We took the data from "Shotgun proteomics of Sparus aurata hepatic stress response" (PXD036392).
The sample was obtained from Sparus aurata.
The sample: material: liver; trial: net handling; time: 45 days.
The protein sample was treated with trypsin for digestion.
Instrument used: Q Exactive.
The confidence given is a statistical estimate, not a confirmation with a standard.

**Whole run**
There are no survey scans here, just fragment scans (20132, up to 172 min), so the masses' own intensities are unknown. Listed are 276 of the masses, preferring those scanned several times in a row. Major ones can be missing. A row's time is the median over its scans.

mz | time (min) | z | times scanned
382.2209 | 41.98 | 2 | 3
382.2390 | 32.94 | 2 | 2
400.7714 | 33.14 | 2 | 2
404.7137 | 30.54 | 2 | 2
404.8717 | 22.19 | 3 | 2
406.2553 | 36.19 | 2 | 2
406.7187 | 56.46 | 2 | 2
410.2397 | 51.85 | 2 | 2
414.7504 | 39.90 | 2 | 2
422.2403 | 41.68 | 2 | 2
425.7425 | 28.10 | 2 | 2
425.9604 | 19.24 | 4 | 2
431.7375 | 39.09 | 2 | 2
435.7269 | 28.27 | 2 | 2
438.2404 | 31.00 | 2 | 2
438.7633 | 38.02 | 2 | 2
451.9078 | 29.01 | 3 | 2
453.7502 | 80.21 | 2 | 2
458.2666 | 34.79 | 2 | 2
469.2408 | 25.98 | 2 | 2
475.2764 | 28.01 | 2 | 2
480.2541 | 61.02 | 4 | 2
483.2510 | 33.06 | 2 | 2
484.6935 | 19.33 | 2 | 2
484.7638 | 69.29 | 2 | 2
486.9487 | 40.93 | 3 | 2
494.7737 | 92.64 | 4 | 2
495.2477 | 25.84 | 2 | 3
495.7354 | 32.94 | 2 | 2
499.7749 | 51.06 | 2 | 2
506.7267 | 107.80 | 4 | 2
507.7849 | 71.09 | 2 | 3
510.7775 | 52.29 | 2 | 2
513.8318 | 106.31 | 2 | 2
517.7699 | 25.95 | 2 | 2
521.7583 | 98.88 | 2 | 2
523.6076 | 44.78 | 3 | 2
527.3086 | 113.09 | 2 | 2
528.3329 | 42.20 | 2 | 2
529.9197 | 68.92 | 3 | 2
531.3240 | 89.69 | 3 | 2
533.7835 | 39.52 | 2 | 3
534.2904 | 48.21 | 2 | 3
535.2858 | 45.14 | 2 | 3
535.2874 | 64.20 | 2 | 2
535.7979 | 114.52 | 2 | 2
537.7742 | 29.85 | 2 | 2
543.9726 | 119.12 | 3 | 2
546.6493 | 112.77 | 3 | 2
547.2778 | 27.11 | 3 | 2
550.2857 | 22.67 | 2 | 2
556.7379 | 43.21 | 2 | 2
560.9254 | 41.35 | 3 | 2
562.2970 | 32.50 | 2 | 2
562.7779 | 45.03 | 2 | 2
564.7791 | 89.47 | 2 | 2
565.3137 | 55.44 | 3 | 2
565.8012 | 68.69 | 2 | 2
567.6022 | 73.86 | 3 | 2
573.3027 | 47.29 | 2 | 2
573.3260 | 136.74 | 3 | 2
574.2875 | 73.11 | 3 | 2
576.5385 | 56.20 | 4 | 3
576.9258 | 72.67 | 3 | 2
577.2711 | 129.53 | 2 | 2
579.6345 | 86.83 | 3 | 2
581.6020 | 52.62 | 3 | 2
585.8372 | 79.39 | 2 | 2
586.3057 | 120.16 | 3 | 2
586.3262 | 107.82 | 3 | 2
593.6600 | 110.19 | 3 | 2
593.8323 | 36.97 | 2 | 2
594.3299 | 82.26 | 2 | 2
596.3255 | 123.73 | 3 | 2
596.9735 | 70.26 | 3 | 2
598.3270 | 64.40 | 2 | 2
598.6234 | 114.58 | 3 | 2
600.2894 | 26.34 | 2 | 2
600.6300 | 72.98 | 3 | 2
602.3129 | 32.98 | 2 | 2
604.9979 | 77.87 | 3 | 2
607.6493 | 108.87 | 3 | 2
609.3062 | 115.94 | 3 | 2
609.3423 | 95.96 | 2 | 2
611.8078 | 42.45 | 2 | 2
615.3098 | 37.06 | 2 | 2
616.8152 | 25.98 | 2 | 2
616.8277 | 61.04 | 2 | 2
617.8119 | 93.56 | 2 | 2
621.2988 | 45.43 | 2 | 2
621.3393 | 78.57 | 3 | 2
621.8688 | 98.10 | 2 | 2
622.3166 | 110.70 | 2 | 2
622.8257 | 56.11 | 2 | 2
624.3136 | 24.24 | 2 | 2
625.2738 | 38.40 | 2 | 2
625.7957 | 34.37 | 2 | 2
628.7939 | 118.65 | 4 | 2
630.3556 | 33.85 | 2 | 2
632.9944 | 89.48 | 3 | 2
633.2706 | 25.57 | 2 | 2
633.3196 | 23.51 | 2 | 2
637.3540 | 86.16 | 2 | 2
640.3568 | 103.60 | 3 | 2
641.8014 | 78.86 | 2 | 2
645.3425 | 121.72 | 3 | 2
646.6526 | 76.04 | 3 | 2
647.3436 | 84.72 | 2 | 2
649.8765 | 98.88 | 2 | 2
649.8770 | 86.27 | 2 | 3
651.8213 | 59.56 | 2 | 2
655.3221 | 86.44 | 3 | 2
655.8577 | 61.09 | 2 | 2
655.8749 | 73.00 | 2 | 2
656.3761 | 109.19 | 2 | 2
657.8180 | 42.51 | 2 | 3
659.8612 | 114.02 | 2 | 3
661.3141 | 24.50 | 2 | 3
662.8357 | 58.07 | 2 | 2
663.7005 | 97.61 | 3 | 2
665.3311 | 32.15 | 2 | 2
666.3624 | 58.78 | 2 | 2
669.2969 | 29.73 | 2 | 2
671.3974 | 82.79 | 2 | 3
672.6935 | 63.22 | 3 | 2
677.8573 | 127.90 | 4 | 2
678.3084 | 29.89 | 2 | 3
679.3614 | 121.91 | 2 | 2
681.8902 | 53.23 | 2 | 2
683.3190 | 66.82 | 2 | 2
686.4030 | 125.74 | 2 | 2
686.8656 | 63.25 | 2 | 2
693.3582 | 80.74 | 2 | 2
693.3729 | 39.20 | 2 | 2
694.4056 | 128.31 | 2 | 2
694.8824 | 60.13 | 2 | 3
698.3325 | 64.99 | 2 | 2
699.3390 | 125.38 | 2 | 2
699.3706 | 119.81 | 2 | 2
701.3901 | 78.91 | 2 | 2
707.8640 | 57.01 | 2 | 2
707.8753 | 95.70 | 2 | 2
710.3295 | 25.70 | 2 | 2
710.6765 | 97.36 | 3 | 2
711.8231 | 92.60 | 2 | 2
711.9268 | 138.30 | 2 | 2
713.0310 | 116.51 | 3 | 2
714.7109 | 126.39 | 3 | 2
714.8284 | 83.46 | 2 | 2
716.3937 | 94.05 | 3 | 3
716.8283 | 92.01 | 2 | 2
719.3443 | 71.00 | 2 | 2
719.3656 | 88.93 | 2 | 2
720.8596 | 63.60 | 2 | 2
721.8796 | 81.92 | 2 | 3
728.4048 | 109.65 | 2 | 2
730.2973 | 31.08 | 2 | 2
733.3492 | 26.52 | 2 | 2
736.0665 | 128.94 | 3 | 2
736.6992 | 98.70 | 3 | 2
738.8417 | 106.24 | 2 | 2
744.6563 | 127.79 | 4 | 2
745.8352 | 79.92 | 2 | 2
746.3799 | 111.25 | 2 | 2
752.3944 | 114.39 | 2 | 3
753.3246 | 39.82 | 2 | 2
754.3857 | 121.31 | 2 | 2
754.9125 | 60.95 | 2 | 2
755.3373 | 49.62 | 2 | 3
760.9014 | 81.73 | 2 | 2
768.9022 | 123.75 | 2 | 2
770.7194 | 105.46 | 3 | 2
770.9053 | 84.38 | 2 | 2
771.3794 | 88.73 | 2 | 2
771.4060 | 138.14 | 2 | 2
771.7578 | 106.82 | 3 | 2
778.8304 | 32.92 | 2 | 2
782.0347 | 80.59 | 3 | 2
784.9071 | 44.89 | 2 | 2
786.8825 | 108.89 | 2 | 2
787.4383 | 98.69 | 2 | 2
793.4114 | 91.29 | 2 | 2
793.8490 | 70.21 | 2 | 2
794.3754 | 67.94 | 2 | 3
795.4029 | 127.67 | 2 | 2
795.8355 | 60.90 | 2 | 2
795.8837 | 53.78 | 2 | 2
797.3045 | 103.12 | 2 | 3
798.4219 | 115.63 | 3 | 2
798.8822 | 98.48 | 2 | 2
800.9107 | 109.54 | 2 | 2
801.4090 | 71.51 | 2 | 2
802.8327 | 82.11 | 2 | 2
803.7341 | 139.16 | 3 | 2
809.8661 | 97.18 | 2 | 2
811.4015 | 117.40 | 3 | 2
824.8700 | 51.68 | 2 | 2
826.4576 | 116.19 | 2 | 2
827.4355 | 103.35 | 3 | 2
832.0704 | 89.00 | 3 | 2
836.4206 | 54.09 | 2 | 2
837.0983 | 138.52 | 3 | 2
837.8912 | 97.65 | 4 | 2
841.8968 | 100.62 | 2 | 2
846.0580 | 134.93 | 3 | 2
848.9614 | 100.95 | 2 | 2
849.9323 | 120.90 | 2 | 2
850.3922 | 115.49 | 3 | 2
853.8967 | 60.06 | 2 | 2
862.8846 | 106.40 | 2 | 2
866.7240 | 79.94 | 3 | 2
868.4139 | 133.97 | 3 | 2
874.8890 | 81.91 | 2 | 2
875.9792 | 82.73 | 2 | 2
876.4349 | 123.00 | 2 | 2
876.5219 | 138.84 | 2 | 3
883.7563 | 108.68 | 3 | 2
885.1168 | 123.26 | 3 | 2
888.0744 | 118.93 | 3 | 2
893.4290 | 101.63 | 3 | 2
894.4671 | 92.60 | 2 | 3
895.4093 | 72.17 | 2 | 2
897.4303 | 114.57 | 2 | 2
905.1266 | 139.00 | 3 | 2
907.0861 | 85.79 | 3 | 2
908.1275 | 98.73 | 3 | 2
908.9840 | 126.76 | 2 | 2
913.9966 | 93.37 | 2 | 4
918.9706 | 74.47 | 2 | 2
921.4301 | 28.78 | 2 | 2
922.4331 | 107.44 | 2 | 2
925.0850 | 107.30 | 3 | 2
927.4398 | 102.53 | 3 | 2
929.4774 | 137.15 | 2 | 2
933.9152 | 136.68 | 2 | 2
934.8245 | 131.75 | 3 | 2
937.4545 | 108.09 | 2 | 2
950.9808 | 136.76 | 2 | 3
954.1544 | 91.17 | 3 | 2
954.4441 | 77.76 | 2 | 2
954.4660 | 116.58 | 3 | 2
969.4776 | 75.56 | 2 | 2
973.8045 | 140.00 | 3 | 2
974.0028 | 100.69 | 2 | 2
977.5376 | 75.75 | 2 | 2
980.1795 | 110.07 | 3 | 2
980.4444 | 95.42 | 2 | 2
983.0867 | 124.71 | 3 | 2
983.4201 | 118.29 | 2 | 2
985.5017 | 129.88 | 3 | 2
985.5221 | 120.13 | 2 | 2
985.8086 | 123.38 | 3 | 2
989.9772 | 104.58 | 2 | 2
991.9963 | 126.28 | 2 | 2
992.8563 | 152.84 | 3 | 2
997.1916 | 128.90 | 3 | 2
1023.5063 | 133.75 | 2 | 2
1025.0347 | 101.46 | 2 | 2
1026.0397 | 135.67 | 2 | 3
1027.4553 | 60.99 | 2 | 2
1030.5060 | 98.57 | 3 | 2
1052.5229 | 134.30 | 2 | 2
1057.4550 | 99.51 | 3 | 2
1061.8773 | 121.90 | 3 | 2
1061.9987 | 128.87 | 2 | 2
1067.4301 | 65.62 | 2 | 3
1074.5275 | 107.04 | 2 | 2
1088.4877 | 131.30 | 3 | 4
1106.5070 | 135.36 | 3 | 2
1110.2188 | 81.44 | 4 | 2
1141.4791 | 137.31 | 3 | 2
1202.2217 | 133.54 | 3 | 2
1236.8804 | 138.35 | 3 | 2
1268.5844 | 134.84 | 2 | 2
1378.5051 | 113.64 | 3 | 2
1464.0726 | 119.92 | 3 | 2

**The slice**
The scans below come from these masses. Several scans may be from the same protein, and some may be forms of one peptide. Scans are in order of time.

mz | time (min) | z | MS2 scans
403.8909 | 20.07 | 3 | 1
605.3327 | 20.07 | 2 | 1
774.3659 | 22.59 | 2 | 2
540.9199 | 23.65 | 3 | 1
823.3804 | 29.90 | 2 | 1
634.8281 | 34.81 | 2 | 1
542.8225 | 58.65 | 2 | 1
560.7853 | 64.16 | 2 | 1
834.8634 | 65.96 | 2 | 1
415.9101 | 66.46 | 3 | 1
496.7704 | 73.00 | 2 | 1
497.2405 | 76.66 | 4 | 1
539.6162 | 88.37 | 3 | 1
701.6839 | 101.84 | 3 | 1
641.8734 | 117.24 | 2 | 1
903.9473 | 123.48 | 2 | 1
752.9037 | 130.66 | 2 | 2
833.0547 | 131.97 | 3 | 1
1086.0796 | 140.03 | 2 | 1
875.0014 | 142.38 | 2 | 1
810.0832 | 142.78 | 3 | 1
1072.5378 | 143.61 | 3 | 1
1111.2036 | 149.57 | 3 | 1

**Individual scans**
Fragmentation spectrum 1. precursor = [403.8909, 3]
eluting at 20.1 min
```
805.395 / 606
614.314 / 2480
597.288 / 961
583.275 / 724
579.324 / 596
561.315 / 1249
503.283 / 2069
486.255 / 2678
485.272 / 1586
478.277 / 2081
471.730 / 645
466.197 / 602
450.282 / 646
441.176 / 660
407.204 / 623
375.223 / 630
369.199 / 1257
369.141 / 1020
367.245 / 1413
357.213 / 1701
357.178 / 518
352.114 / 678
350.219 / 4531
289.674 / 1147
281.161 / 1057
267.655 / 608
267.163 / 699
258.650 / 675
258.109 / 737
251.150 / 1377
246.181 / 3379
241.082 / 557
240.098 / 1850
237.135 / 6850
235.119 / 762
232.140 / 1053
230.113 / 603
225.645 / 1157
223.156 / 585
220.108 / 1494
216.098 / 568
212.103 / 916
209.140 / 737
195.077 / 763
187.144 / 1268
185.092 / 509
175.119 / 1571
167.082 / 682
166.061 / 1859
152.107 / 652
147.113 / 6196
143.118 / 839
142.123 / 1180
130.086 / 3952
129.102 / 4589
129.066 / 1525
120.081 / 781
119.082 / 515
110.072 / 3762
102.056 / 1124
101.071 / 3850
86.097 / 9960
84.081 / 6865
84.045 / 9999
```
Rank 1: VHLQTQQEVK
Conf.: firm, 99%
Next best: none
Fragment annotation:
- y1, 147.11
- y2, 246.18
- y3, 375.22
- y4, 503.28
- b2, 237.14
- b3, 350.22
- b4, 478.28
- b5, 579.32
- y1-H2O, 129.10
- y1-NH3, 130.09
- y3-H2O, 357.21
- y4-H2O, 485.27
- y4-NH3, 486.26
- y5-NH3, 614.31
- b5-H2O, 561.32
- b5-H2O++, 281.16
- a2, 209.14
- a4, 450.28
- int. QT-H2O, 212.10
- int. HL-CO, 223.16
- int. QT, 230.11
- int. QE-H2O, 240.10
- int. HL, 251.15
- int. QE, 258.11
- int. QEV, 357.18
- imm. E-H2O, 84.05
- imm. K-NH3, 84.08
- imm. L/I, 86.10
- imm. Q, 101.07
- imm. E, 102.06
- imm. H, 110.07

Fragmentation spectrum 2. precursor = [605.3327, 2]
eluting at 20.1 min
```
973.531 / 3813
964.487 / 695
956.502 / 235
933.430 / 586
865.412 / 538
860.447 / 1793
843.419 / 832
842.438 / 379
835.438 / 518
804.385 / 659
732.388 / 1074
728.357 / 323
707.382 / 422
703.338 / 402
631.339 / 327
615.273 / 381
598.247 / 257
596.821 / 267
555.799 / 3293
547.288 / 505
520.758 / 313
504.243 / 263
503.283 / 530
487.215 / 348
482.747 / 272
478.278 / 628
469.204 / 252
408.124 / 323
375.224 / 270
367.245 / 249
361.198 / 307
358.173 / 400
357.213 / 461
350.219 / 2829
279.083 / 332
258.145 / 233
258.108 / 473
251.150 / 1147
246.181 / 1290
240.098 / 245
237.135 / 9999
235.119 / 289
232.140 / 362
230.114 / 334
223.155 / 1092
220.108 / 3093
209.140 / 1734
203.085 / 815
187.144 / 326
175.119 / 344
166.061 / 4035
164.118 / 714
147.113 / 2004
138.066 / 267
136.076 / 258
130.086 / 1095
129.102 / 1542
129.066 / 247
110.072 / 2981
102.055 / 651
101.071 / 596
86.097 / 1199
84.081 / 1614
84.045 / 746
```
Same neutral mass as scan 1, at another charge and at about the same time. Recurring here: that scan's b2, b3, b4, y1, y2, y3 and y4.
Rank 1: VHLQTQQEVK
Conf.: firm, 99%
Next best: none
Fragment annotation:
- y1, 147.11
- y2, 246.18
- y3, 375.22
- y4, 503.28
- y5, 631.34
- y6, 732.39
- y7, 860.45
- y8, 973.53
- y9++, 555.80
- b2, 237.14
- b3, 350.22
- b4, 478.28
- b6, 707.38
- b7, 835.44
- b8, 964.49
- b8++, 482.75
- y1-H2O, 129.10
- y1-NH3, 130.09
- y3-H2O, 357.21
- y7-H2O, 842.44
- y7-NH3, 843.42
- y8-NH3, 956.50
- y9-NH3++, 547.29
- a2, 209.14
- precursor-NH3++, 596.82
- int. HL-CO, 223.16
- int. QT, 230.11
- int. QE-H2O, 240.10
- int. HL, 251.15
- int. QE, 258.11
- int. QTQ, 358.17
- int. TQQE, 487.22
- imm. E-H2O, 84.05
- imm. K-NH3, 84.08
- imm. L/I, 86.10
- imm. Q, 101.07
- imm. E, 102.06
- imm. H, 110.07
Apparently also in the isolation window: M(ox)METAQAEER, 2+, precursor 606.25. Ions: y1 175.12, b2 279.08, b3 408.12, y4 504.24, y6 703.34, y7 804.39, y8 933.43

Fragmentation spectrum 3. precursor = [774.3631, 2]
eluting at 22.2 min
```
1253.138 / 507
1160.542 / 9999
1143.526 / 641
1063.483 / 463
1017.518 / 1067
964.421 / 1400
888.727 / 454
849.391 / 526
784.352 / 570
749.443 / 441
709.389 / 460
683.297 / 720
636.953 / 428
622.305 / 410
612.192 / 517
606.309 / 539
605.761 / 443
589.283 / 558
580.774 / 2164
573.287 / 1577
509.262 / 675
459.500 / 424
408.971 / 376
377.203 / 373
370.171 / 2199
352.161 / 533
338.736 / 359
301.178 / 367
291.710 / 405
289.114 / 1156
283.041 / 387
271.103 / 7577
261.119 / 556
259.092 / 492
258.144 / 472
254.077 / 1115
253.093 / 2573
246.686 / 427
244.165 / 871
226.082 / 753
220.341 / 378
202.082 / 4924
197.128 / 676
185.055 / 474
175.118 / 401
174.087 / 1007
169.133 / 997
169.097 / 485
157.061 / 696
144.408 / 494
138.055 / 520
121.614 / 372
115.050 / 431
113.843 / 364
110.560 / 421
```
Rank 1: NSSVPVDENQTTEK
Conf.: firm, 99%
Next best: none
Fragment annotation:
- y3, 377.20
- y5, 606.31
- y7, 849.39
- y8, 964.42
- y9, 1063.48
- y10, 1160.54
- y10++, 580.77
- b2, 202.08
- b3, 289.11
- y2-H2O, 258.14
- y5-NH3, 589.28
- b2-NH3, 185.06
- b3-H2O, 271.10
- b4-H2O, 370.17
- a2, 174.09
- a3, 261.12
- int. VP-CO, 169.13
- int. VP, 197.13
- int. PVDENQ, 683.30

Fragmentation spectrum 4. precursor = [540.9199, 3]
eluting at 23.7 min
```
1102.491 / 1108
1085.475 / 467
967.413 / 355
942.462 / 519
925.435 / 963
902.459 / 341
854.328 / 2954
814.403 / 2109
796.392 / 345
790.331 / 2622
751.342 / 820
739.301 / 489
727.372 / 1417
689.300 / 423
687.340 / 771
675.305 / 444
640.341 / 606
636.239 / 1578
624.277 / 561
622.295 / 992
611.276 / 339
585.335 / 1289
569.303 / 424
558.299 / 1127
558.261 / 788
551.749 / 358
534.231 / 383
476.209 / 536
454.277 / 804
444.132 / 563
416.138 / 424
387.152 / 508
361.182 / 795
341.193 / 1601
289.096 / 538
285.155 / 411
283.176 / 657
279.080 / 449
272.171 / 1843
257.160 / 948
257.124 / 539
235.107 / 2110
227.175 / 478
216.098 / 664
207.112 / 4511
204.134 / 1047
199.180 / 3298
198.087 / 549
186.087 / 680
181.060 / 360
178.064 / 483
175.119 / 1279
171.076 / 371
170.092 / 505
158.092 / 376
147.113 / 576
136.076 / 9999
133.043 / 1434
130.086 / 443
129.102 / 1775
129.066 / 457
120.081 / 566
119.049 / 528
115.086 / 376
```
Rank 1: YAAGGVC(cam)QSSADLHGK
Conf.: firm, 99%
Next best: none
Fragment annotation:
- y1, 147.11
- y2, 204.13
- y3, 341.19
- y4, 454.28
- y5, 569.30
- y5++, 285.16
- y6, 640.34
- y7, 727.37
- y8, 814.40
- y9, 942.46
- y10, 1102.49
- y10++, 551.75
- b2, 235.11
- y1-H2O, 129.10
- y1-NH3, 130.09
- y8-H2O, 796.39
- y9-NH3, 925.44
- y10-NH3, 1085.48
- a2, 207.11
- int. AG, 129.07
- int. AGG, 186.09
- int. QS-H2O, 198.09
- int. QS, 216.10
- int. AAGG, 257.12
- int. C(cam)Q, 289.10
- imm. C(cam), 133.04
- imm. Y, 136.08

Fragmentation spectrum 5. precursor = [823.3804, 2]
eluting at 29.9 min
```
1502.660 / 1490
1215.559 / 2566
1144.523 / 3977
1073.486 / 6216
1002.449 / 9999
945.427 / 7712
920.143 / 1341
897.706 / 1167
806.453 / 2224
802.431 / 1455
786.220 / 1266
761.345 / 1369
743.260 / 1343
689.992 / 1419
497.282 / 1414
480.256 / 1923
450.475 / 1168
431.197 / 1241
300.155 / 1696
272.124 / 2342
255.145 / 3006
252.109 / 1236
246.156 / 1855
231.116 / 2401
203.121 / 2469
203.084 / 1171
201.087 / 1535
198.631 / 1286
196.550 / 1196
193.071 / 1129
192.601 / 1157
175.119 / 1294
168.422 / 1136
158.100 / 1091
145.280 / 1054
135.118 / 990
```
Rank 1: MVAEAAAGPSQEEEAR
Conf.: firm, 99%
Next best: none
Fragment annotation:
- y1, 175.12
- y2, 246.16
- y6, 761.35
- y8, 945.43
- y9, 1002.45
- y10, 1073.49
- y11, 1144.52
- y12, 1215.56
- b2, 231.12
- b4, 431.20
- a2, 203.12
- int. AE, 201.09
- int. AEA, 272.12
- int. VAE, 300.16

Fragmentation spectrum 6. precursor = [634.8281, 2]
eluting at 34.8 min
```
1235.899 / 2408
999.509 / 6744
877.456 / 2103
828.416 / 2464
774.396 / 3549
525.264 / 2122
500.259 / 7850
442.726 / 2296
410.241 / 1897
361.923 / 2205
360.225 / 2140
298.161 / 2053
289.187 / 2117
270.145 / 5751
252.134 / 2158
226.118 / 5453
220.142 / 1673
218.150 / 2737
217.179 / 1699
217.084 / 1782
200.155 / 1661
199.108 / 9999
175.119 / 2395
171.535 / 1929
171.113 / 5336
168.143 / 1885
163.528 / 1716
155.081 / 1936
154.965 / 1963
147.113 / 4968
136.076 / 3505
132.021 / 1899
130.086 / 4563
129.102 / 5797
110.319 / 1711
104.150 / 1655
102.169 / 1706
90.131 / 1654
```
Rank 1: TPAPQALDDAAAK
Conf.: firm, 99%
Next best: none
Fragment annotation:
- y1, 147.11
- y2, 218.15
- y3, 289.19
- y4, 360.23
- y8, 774.40
- y10, 999.51
- y10++, 500.26
- b2, 199.11
- b3, 270.15
- y1-H2O, 129.10
- y1-NH3, 130.09
- y9-H2O++, 442.73
- b3-H2O, 252.13
- a2, 171.11
- int. PQ, 226.12
- int. PQAL, 410.24
- int. PQALD, 525.26

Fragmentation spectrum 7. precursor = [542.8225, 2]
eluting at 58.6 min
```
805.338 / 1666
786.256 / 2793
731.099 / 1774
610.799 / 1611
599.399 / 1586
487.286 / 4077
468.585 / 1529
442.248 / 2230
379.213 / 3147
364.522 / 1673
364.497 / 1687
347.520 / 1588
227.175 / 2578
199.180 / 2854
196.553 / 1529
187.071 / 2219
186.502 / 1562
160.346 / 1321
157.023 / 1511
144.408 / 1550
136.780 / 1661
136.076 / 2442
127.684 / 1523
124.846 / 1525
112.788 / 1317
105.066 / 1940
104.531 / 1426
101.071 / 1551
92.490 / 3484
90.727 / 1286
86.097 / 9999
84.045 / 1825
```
Rank 1: ILKNEKPDK
Conf.: good, 90%
Next best: none
Fragment annotation:
- y4, 487.29
- b2, 227.18
- a2, 199.18
- imm. E-H2O, 84.05
- imm. L/I, 86.10

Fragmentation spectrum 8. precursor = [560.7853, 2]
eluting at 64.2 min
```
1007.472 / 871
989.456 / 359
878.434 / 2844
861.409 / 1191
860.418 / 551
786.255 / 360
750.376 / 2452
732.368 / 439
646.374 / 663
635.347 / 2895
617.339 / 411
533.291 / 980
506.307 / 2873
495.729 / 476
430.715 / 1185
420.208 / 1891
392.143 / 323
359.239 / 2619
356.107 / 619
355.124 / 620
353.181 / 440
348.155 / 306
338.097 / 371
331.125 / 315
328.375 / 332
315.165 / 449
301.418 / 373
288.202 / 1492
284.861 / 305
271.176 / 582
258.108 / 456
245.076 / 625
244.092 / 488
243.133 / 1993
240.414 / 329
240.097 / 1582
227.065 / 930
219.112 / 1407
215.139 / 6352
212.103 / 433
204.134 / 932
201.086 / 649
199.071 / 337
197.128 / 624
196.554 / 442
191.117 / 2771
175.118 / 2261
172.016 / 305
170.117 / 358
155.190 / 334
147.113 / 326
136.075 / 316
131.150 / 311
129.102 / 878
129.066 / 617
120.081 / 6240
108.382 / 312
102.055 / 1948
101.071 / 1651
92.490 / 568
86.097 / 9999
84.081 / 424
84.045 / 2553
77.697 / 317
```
Rank 1: LEQDEFALR
Conf.: firm, 99%
Next best: none
Fragment annotation:
- y1, 175.12
- y2, 288.20
- y3, 359.24
- y4, 506.31
- y5, 635.35
- y6, 750.38
- y7, 878.43
- y8, 1007.47
- b2, 243.13
- y2-NH3, 271.18
- y5-H2O, 617.34
- y6-H2O, 732.37
- y7-H2O, 860.42
- y7-NH3, 861.41
- y7-H2O++, 430.72
- y8-NH3++, 495.73
- b3-H2O, 353.18
- a2, 215.14
- int. DE-H2O, 227.07
- int. EQ-H2O, 240.10
- int. QD, 244.09
- int. DE, 245.08
- int. EQ, 258.11
- int. DEF, 392.14
- imm. E-H2O, 84.05
- imm. L/I, 86.10
- imm. Q, 101.07
- imm. E, 102.06
- imm. F, 120.08
Apparently also in the isolation window: FAEQLLSEGK, 2+, precursor 561.30. Ions: y1 147.11, y2 204.13, b2 219.11, b3 348.16, y4 420.21, y5 533.29, y6 646.37

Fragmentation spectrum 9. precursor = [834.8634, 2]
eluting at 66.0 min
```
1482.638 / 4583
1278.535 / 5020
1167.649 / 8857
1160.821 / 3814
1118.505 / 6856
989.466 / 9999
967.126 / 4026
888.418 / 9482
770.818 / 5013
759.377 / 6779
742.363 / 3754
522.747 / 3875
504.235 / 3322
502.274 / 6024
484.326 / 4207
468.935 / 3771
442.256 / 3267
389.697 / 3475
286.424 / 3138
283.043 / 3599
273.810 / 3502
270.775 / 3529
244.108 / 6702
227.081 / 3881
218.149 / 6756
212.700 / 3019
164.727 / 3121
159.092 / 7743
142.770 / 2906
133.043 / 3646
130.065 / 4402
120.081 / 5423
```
Rank 1: WGFC(cam)ETEEQAQQR
Conf.: good, 90%
Next best: none
Fragment annotation:
- y4, 502.27
- y6, 759.38
- y7, 888.42
- y8, 989.47
- y9, 1118.51
- y10, 1278.54
- y12, 1482.64
- b2, 244.11
- imm. F, 120.08
- imm. C(cam), 133.04
- imm. W, 159.09

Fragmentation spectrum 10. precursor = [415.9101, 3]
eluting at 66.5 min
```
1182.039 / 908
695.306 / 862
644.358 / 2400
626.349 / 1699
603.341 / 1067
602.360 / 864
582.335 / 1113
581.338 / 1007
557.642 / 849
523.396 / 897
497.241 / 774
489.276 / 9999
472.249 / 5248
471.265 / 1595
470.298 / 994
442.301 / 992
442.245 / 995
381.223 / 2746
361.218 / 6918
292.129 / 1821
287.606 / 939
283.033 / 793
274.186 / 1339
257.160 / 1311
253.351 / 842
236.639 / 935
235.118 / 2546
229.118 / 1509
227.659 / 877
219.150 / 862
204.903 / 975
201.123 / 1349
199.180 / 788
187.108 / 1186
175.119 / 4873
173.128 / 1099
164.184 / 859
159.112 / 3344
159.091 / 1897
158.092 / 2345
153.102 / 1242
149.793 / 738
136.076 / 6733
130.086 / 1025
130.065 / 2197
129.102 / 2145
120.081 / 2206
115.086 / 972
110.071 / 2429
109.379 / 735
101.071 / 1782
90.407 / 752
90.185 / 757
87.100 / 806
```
Rank 1: KLDLSSLQSVR
Conf.: firm, 99%
Next best: none
Fragment annotation:
- y1, 175.12
- y2, 274.19
- y3, 361.22
- y4, 489.28
- y5, 602.36
- b4, 470.30
- b6, 644.36
- y1-NH3, 158.09
- y2-NH3, 257.16
- y4-H2O, 471.27
- y4-NH3, 472.25
- b6-H2O, 626.35
- a4, 442.30
- int. SV-CO, 159.11
- int. LS-CO, 173.13
- int. SV, 187.11
- int. LS, 201.12
- int. LD, 229.12
- imm. Q, 101.07

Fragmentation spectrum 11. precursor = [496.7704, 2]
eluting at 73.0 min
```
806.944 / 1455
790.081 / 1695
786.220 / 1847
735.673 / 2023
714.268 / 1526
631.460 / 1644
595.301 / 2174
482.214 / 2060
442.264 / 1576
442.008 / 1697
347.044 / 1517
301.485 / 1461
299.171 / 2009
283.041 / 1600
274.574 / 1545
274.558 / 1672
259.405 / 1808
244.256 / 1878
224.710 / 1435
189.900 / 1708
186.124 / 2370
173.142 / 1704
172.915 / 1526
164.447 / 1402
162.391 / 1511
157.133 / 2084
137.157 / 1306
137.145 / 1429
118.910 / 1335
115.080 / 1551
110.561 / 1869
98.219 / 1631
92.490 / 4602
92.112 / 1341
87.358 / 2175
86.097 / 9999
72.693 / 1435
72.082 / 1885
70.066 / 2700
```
Rank 1: LANVLFC(cam)R
Conf.: good, 90%
Next best: none
Fragment annotation:
- y3, 482.21
- y4, 595.30
- b3, 299.17
- a2, 157.13
- imm. V, 72.08
- imm. L/I, 86.10

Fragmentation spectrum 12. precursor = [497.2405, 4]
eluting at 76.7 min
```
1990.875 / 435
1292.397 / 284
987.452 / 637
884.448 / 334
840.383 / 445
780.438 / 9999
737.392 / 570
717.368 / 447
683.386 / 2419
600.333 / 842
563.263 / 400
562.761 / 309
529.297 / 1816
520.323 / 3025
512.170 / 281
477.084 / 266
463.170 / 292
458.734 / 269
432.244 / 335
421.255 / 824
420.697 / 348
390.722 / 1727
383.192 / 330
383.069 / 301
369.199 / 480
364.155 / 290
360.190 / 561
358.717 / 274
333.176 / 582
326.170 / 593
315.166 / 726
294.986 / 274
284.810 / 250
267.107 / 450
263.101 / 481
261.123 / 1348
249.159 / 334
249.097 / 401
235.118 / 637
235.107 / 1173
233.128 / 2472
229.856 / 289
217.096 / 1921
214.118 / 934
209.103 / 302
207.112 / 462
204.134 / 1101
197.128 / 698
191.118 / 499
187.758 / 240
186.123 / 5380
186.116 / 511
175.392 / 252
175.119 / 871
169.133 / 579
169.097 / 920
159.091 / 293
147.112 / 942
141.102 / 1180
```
Rank 1: FDPYEHEALFHAPVEGK
Conf.: firm, 99%
Next best: none
Fragment annotation:
- y1, 147.11
- y2, 204.13
- y3, 333.18
- y4, 432.24
- y5, 529.30
- y6, 600.33
- y7, 737.39
- y7++, 369.20
- b2, 263.10
- y2-H2O, 186.12
- y3-H2O, 315.17
- y7-H2O++, 360.19
- a2, 235.11

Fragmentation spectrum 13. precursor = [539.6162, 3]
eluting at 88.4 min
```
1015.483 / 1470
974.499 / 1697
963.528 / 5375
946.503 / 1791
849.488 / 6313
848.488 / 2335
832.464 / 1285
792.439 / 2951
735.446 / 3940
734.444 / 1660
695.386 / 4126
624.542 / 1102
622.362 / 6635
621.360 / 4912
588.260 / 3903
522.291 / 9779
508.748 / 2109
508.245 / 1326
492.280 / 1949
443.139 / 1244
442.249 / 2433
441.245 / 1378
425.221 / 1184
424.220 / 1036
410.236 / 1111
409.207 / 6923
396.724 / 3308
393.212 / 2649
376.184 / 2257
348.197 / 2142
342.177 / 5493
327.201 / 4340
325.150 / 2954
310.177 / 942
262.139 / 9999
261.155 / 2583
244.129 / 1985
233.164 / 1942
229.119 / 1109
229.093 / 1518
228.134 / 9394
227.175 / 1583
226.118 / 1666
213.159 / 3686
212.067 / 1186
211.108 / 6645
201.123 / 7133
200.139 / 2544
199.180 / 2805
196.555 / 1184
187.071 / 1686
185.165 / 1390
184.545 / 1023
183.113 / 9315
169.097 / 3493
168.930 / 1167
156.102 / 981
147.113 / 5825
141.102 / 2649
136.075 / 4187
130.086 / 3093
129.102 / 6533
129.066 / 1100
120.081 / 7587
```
Rank 1: EVLLFPAMKPDDNK
Conf.: good, 90%
Next best: none
Fragment annotation:
- y1, 147.11
- y2, 261.16
- y3, 376.18
- y5, 588.26
- y9, 1015.48
- y9++, 508.25
- b2, 229.12
- y1-H2O, 129.10
- y1-NH3, 130.09
- y2-NH3, 244.13
- b2-H2O, 211.11
- a2, 201.12
- imm. F, 120.08
Apparently also in the isolation window: LNNLVLFDK, 2+, precursor 538.31. Ions: b2 228.13, y2 262.14, b3 342.18, y3 409.21, y4 522.29, y5 621.36, y6 734.44, y7 848.49

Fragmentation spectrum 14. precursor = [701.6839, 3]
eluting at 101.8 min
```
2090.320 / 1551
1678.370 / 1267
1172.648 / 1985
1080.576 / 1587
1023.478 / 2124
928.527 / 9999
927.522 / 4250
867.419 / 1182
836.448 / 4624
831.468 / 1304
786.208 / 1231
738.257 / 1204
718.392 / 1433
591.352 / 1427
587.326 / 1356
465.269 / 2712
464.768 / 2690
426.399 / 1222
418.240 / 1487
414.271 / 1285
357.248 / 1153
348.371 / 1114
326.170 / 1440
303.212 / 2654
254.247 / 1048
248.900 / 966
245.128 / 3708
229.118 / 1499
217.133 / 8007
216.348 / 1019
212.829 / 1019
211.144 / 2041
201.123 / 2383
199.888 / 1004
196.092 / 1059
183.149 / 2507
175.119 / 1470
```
Rank 1: GAALDVHETEPFSFSTGPLK
Conf.: tentative, 60%
Next best: none
Fragment annotation:
- y3, 357.25
- y4, 414.27
- y8, 836.45
- y10, 1080.58
- b10, 1023.48

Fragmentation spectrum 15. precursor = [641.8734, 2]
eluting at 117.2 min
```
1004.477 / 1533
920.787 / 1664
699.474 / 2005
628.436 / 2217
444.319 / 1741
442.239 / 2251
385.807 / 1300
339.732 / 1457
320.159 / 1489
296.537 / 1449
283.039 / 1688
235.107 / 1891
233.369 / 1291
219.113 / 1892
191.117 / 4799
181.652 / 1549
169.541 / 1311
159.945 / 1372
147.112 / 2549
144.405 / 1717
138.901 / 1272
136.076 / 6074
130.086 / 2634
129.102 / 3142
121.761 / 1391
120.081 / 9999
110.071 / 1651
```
Rank 1: AFTTYAAIAILK
Conf.: firm, 99%
Next best: none
Fragment annotation:
- y1, 147.11
- y4, 444.32
- y6, 628.44
- y7, 699.47
- b2, 219.11
- b3, 320.16
- y1-H2O, 129.10
- y1-NH3, 130.09
- a2, 191.12
- int. YA, 235.11
- imm. F, 120.08
- imm. Y, 136.08

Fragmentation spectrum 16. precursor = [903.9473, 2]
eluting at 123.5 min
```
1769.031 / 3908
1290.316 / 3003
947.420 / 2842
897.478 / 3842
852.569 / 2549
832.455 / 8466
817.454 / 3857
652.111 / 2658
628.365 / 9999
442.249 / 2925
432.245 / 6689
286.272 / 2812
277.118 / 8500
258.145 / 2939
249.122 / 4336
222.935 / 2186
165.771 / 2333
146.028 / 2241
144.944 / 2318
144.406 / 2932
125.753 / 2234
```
Rank 1: FEIGDGENLGFPVGVEK
Conf.: good, 90%
Next best: none
Fragment annotation:
- y4, 432.25
- y6, 628.37
- y8, 832.46
- b2, 277.12
- y2-H2O, 258.15
- a2, 249.12

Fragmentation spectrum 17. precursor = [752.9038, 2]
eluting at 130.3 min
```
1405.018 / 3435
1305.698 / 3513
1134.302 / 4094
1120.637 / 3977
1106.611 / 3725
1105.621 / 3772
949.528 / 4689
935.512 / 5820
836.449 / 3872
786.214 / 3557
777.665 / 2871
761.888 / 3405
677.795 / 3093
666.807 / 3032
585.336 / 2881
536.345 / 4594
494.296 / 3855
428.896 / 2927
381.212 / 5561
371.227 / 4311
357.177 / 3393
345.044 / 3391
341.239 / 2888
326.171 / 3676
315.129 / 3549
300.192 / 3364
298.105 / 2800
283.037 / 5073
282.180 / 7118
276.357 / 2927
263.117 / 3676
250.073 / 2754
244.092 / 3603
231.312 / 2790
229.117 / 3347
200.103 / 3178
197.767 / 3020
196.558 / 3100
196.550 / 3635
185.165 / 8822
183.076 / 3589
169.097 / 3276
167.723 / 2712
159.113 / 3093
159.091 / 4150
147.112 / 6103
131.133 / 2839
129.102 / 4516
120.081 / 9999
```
Rank 1: AQDAGLLQDVISFK
Conf.: firm, 99%
Next best: none
Fragment annotation:
- y1, 147.11
- y3, 381.21
- y4, 494.30
- y7, 836.45
- y8, 949.53
- y12, 1305.70
- b2, 200.10
- b3, 315.13
- y1-H2O, 129.10
- b2-NH3, 183.08
- b3-NH3, 298.11
- int. DAG, 244.09
- int. LQD, 357.18
- imm. F, 120.08
Apparently also in the isolation window: VSLVAVDNAVYLLK, 2+, precursor 752.44. Ions: b3 300.19, y4 536.35, y8 935.51, y10 1105.62

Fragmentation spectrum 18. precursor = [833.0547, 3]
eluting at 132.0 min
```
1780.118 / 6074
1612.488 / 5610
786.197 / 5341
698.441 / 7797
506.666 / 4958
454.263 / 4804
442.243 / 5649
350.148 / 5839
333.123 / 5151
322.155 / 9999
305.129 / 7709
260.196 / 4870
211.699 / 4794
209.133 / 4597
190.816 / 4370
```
Rank 1: WYFGGLASC(cam)GAAC(cam)C(cam)THPLDLIK
Conf.: tentative, 60%
Next best: none
Fragment annotation:
- y2, 260.20
- y6, 698.44
- b2, 350.15
- a2, 322.16

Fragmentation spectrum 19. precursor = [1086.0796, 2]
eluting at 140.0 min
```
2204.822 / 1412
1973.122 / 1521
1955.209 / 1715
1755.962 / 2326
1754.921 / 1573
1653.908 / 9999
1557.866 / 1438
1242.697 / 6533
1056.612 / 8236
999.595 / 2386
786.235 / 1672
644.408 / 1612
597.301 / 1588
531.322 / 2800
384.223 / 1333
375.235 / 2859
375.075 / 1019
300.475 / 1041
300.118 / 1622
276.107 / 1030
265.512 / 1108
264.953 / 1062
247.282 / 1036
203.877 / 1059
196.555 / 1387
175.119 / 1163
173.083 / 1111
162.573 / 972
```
Rank 1: ESTVTPSNLWGGQGLLGVSIR
Conf.: good, 90%
Next best: none
Fragment annotation:
- y1, 175.12
- y3, 375.24
- y5, 531.32
- y6, 644.41
- y10, 999.60
- y11, 1056.61
- y12, 1242.70
- y16, 1653.91
- b3-H2O, 300.12

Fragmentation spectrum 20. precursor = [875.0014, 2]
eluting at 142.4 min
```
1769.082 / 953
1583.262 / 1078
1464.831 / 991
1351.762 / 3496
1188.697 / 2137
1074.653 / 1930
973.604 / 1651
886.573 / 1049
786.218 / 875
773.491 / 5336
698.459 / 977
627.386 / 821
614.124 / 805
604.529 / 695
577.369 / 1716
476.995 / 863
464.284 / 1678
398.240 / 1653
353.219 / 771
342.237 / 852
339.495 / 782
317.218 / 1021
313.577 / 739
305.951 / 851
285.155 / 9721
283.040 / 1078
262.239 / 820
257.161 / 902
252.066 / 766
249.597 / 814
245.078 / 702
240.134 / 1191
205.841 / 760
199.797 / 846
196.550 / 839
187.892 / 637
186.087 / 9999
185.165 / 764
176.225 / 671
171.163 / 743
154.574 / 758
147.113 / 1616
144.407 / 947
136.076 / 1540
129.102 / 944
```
Rank 1: ANVIYNTSLPVLFGIK
Conf.: firm, 99%
Next best: none
Fragment annotation:
- y1, 147.11
- y3, 317.22
- y4, 464.28
- y5, 577.37
- y7, 773.49
- y8, 886.57
- y9, 973.60
- y10, 1074.65
- y11, 1188.70
- y12, 1351.76
- y13, 1464.83
- b2, 186.09
- b3, 285.16
- b4, 398.24
- y1-H2O, 129.10
- a3, 257.16
- int. PVLFGI, 627.39
- imm. Y, 136.08

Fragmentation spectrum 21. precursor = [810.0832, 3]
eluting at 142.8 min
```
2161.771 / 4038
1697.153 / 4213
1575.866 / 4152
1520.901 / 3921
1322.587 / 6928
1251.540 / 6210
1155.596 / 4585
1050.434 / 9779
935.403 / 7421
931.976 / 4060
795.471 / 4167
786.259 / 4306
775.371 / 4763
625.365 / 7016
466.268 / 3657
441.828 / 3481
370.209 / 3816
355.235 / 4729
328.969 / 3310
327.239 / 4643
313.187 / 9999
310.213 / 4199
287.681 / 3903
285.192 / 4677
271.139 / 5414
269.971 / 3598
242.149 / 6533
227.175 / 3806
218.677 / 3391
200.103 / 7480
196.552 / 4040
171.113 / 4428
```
Rank 1: IGIAAQALGIAQASLDC(cam)AADYAHK
Conf.: good, 90%
Next best: none
Fragment annotation:
- y7, 775.37
- y8, 935.40
- y9, 1050.43
- b2, 171.11
- b4, 355.24
- b7, 625.37
- b9, 795.47
- a4, 327.24
- int. GIA, 242.15
- int. AAQ, 271.14
- int. QAL, 313.19
- int. QALG, 370.21

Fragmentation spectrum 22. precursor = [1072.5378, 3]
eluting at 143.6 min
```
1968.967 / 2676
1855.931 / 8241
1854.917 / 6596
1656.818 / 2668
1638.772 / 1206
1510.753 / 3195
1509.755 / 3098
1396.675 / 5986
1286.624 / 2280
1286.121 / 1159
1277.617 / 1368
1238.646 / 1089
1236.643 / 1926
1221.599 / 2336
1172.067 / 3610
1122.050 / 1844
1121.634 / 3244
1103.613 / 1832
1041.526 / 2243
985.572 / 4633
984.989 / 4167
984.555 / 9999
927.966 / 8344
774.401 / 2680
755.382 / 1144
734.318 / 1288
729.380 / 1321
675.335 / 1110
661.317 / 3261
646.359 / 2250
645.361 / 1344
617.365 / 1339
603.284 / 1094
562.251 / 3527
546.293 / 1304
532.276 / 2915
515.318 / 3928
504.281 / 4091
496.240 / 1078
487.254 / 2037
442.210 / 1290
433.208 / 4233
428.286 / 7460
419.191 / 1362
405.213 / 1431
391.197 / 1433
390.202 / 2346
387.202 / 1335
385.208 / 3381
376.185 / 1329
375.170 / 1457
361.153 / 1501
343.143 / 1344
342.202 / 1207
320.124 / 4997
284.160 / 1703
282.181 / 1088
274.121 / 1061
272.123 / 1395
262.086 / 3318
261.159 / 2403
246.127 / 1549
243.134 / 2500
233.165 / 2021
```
Rank 1: LVGDFLEVTC(cam)INPTFIC(cam)DHPQIMSPLAK
Conf.: firm, 99%
Next best: none
Fragment annotation:
- y4, 428.29
- y5, 515.32
- y6, 646.36
- y9, 984.56
- y11, 1236.64
- y12, 1396.68
- y13, 1509.76
- y13++, 755.38
- y14, 1656.82
- y16, 1854.92
- y16++, 927.97
- y17, 1968.97
- y17++, 984.99
- y18++, 1041.53
- y20++, 1172.07
- y21++, 1221.60
- y22++, 1286.12
- b4, 385.21
- b5, 532.28
- b6, 645.36
- b7, 774.40
- y10-H2O, 1103.61
- y22-NH3++, 1277.62
- a5, 504.28
- a6, 617.37
- int. FL-CO, 233.17
- int. LE, 243.13
- int. C(cam)I-CO, 246.13
- int. FL, 261.16
- int. TC(cam), 262.09
- int. VGD, 272.12
- int. C(cam)I, 274.12
- int. PLA, 282.18
- int. GDF, 320.12
- int. LEV, 342.20
- int. VTC(cam)-H2O, 343.14
- int. VTC(cam), 361.15
- int. TC(cam)I, 375.17
- int. DFL, 376.19
- int. FLE, 390.20
- int. VGDF, 419.19
- int. GDFL, 433.21
- int. PTFIC(cam)D, 734.32
- y22++ 13C, 1286.62
- y13 13C, 1510.75
- y16 13C, 1855.93

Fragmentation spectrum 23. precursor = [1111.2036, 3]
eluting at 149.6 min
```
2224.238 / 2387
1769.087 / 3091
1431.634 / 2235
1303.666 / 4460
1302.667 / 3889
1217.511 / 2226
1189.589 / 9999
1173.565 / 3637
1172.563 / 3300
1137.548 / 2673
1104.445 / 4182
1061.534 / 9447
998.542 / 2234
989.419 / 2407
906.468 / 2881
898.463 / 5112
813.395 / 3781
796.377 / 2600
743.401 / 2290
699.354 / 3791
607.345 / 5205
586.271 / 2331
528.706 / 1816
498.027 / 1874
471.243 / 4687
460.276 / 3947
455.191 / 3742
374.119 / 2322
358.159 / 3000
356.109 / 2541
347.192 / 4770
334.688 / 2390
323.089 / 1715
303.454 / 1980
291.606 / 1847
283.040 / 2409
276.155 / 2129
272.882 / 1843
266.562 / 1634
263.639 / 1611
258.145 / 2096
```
Rank 1: LLDEVENPGSTSGMLEEDLIQYYQFLAEK
Conf.: good, 90%
Next best: none
Fragment annotation:
- y2, 276.16
- y3, 347.19
- y4, 460.28
- y5, 607.35
- y7, 898.46
- y8, 1061.53
- y9, 1189.59
- y10, 1302.67
- b4, 471.24
- b6, 699.35
- b7, 813.40
- y2-H2O, 258.15
- y9-NH3, 1172.56
- b7-NH3, 796.38
- b11-H2O, 1137.55
- int. EED-H2O, 356.11
- int. LDE, 358.16
- int. EED, 374.12
- int. QYY, 455.19
- y9-NH3 13C, 1173.57
- y10 13C, 1303.67

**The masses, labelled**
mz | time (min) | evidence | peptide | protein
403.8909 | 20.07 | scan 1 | VHLQTQQEVK | SLC25A10
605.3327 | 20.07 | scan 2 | VHLQTQQEVK | SLC25A10
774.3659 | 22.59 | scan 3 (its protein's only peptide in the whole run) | NSSVPVDENQTTEK | slc4a1ap (rests on one peptide)
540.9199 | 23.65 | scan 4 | YAAGGVC(cam)QSSADLHGK | a variant or close relative of si:ch211-107o10.3
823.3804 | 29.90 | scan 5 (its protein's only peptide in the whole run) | MVAEAAAGPSQEEEAR | TPR (rests on one peptide)
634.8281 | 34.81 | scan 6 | TPAPQALDDAAAK | si:ch211-107o10.3
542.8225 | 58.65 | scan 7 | ILKNEKPDK | a variant or close relative of SQOR
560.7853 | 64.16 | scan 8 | LEQDEFALR | HADHB
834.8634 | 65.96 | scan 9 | WGFC(cam)ETEEQAQQR | SEL1L
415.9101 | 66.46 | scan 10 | KLDLSSLQSVR | si:ch211-107o10.3
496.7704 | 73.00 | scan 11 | LANVLFC(cam)R | si:ch211-107o10.3
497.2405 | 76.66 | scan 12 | FDPYEHEALFHAPVEGK | GRPEL1
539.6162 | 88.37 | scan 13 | EVLLFPAMKPDDNK | KARS1
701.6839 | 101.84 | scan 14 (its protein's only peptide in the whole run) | GAALDVHETEPFSFSTGPLK (uncertain) | ctbp1, if the peptide is right (rests on one peptide)
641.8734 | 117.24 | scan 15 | AFTTYAAIAILK | MGST1
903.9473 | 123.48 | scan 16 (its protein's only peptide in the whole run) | FEIGDGENLGFPVGVEK | FKBP4 (rests on one peptide)
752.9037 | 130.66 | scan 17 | AQDAGLLQDVISFK | HADHB
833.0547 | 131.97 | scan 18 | WYFGGLASC(cam)GAAC(cam)C(cam)THPLDLIK (uncertain) | SLC25A10, if the peptide is right
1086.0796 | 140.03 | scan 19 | ESTVTPSNLWGGQGLLGVSIR | GORASP2
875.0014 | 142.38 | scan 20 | ANVIYNTSLPVLFGIK | SQOR
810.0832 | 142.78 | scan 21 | IGIAAQALGIAQASLDC(cam)AADYAHK | ACADS
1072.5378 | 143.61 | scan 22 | LVGDFLEVTC(cam)INPTFIC(cam)DHPQIMSPLAK | KARS1
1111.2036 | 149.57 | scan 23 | LLDEVENPGSTSGMLEEDLIQYYQFLAEK | SEL1L

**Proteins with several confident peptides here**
- Scans 4, 6, 10 and 11: 4 peptides of Si:ch211-107o10.3 (si:ch211-107o10.3, A0A671WFZ3) or of its close relatives.
- Scans 7 and 20: 2 peptides of Sulfide:quinone oxidoreductase, mitochondrial (SQOR, A0A671WFM4) or of its close relatives.
- Scans 8 and 17: 2 peptides of Trifunctional enzyme subunit beta, mitochondrial (HADHB, A0A671VLM2). These scans cover residues 248-256 and 264-277 of its 483 residues.
- Scans 9 and 23: 2 peptides of Protein sel-1 homolog 1 (SEL1L, A0A671YDA7). These scans cover residues 159-171 and 336-364 of its 816 residues.
- Scans 13 and 22: 2 peptides of Lysine--tRNA ligase (KARS1, A0A671XL88). These scans cover residues 435-462 and 554-567 of its 577 residues.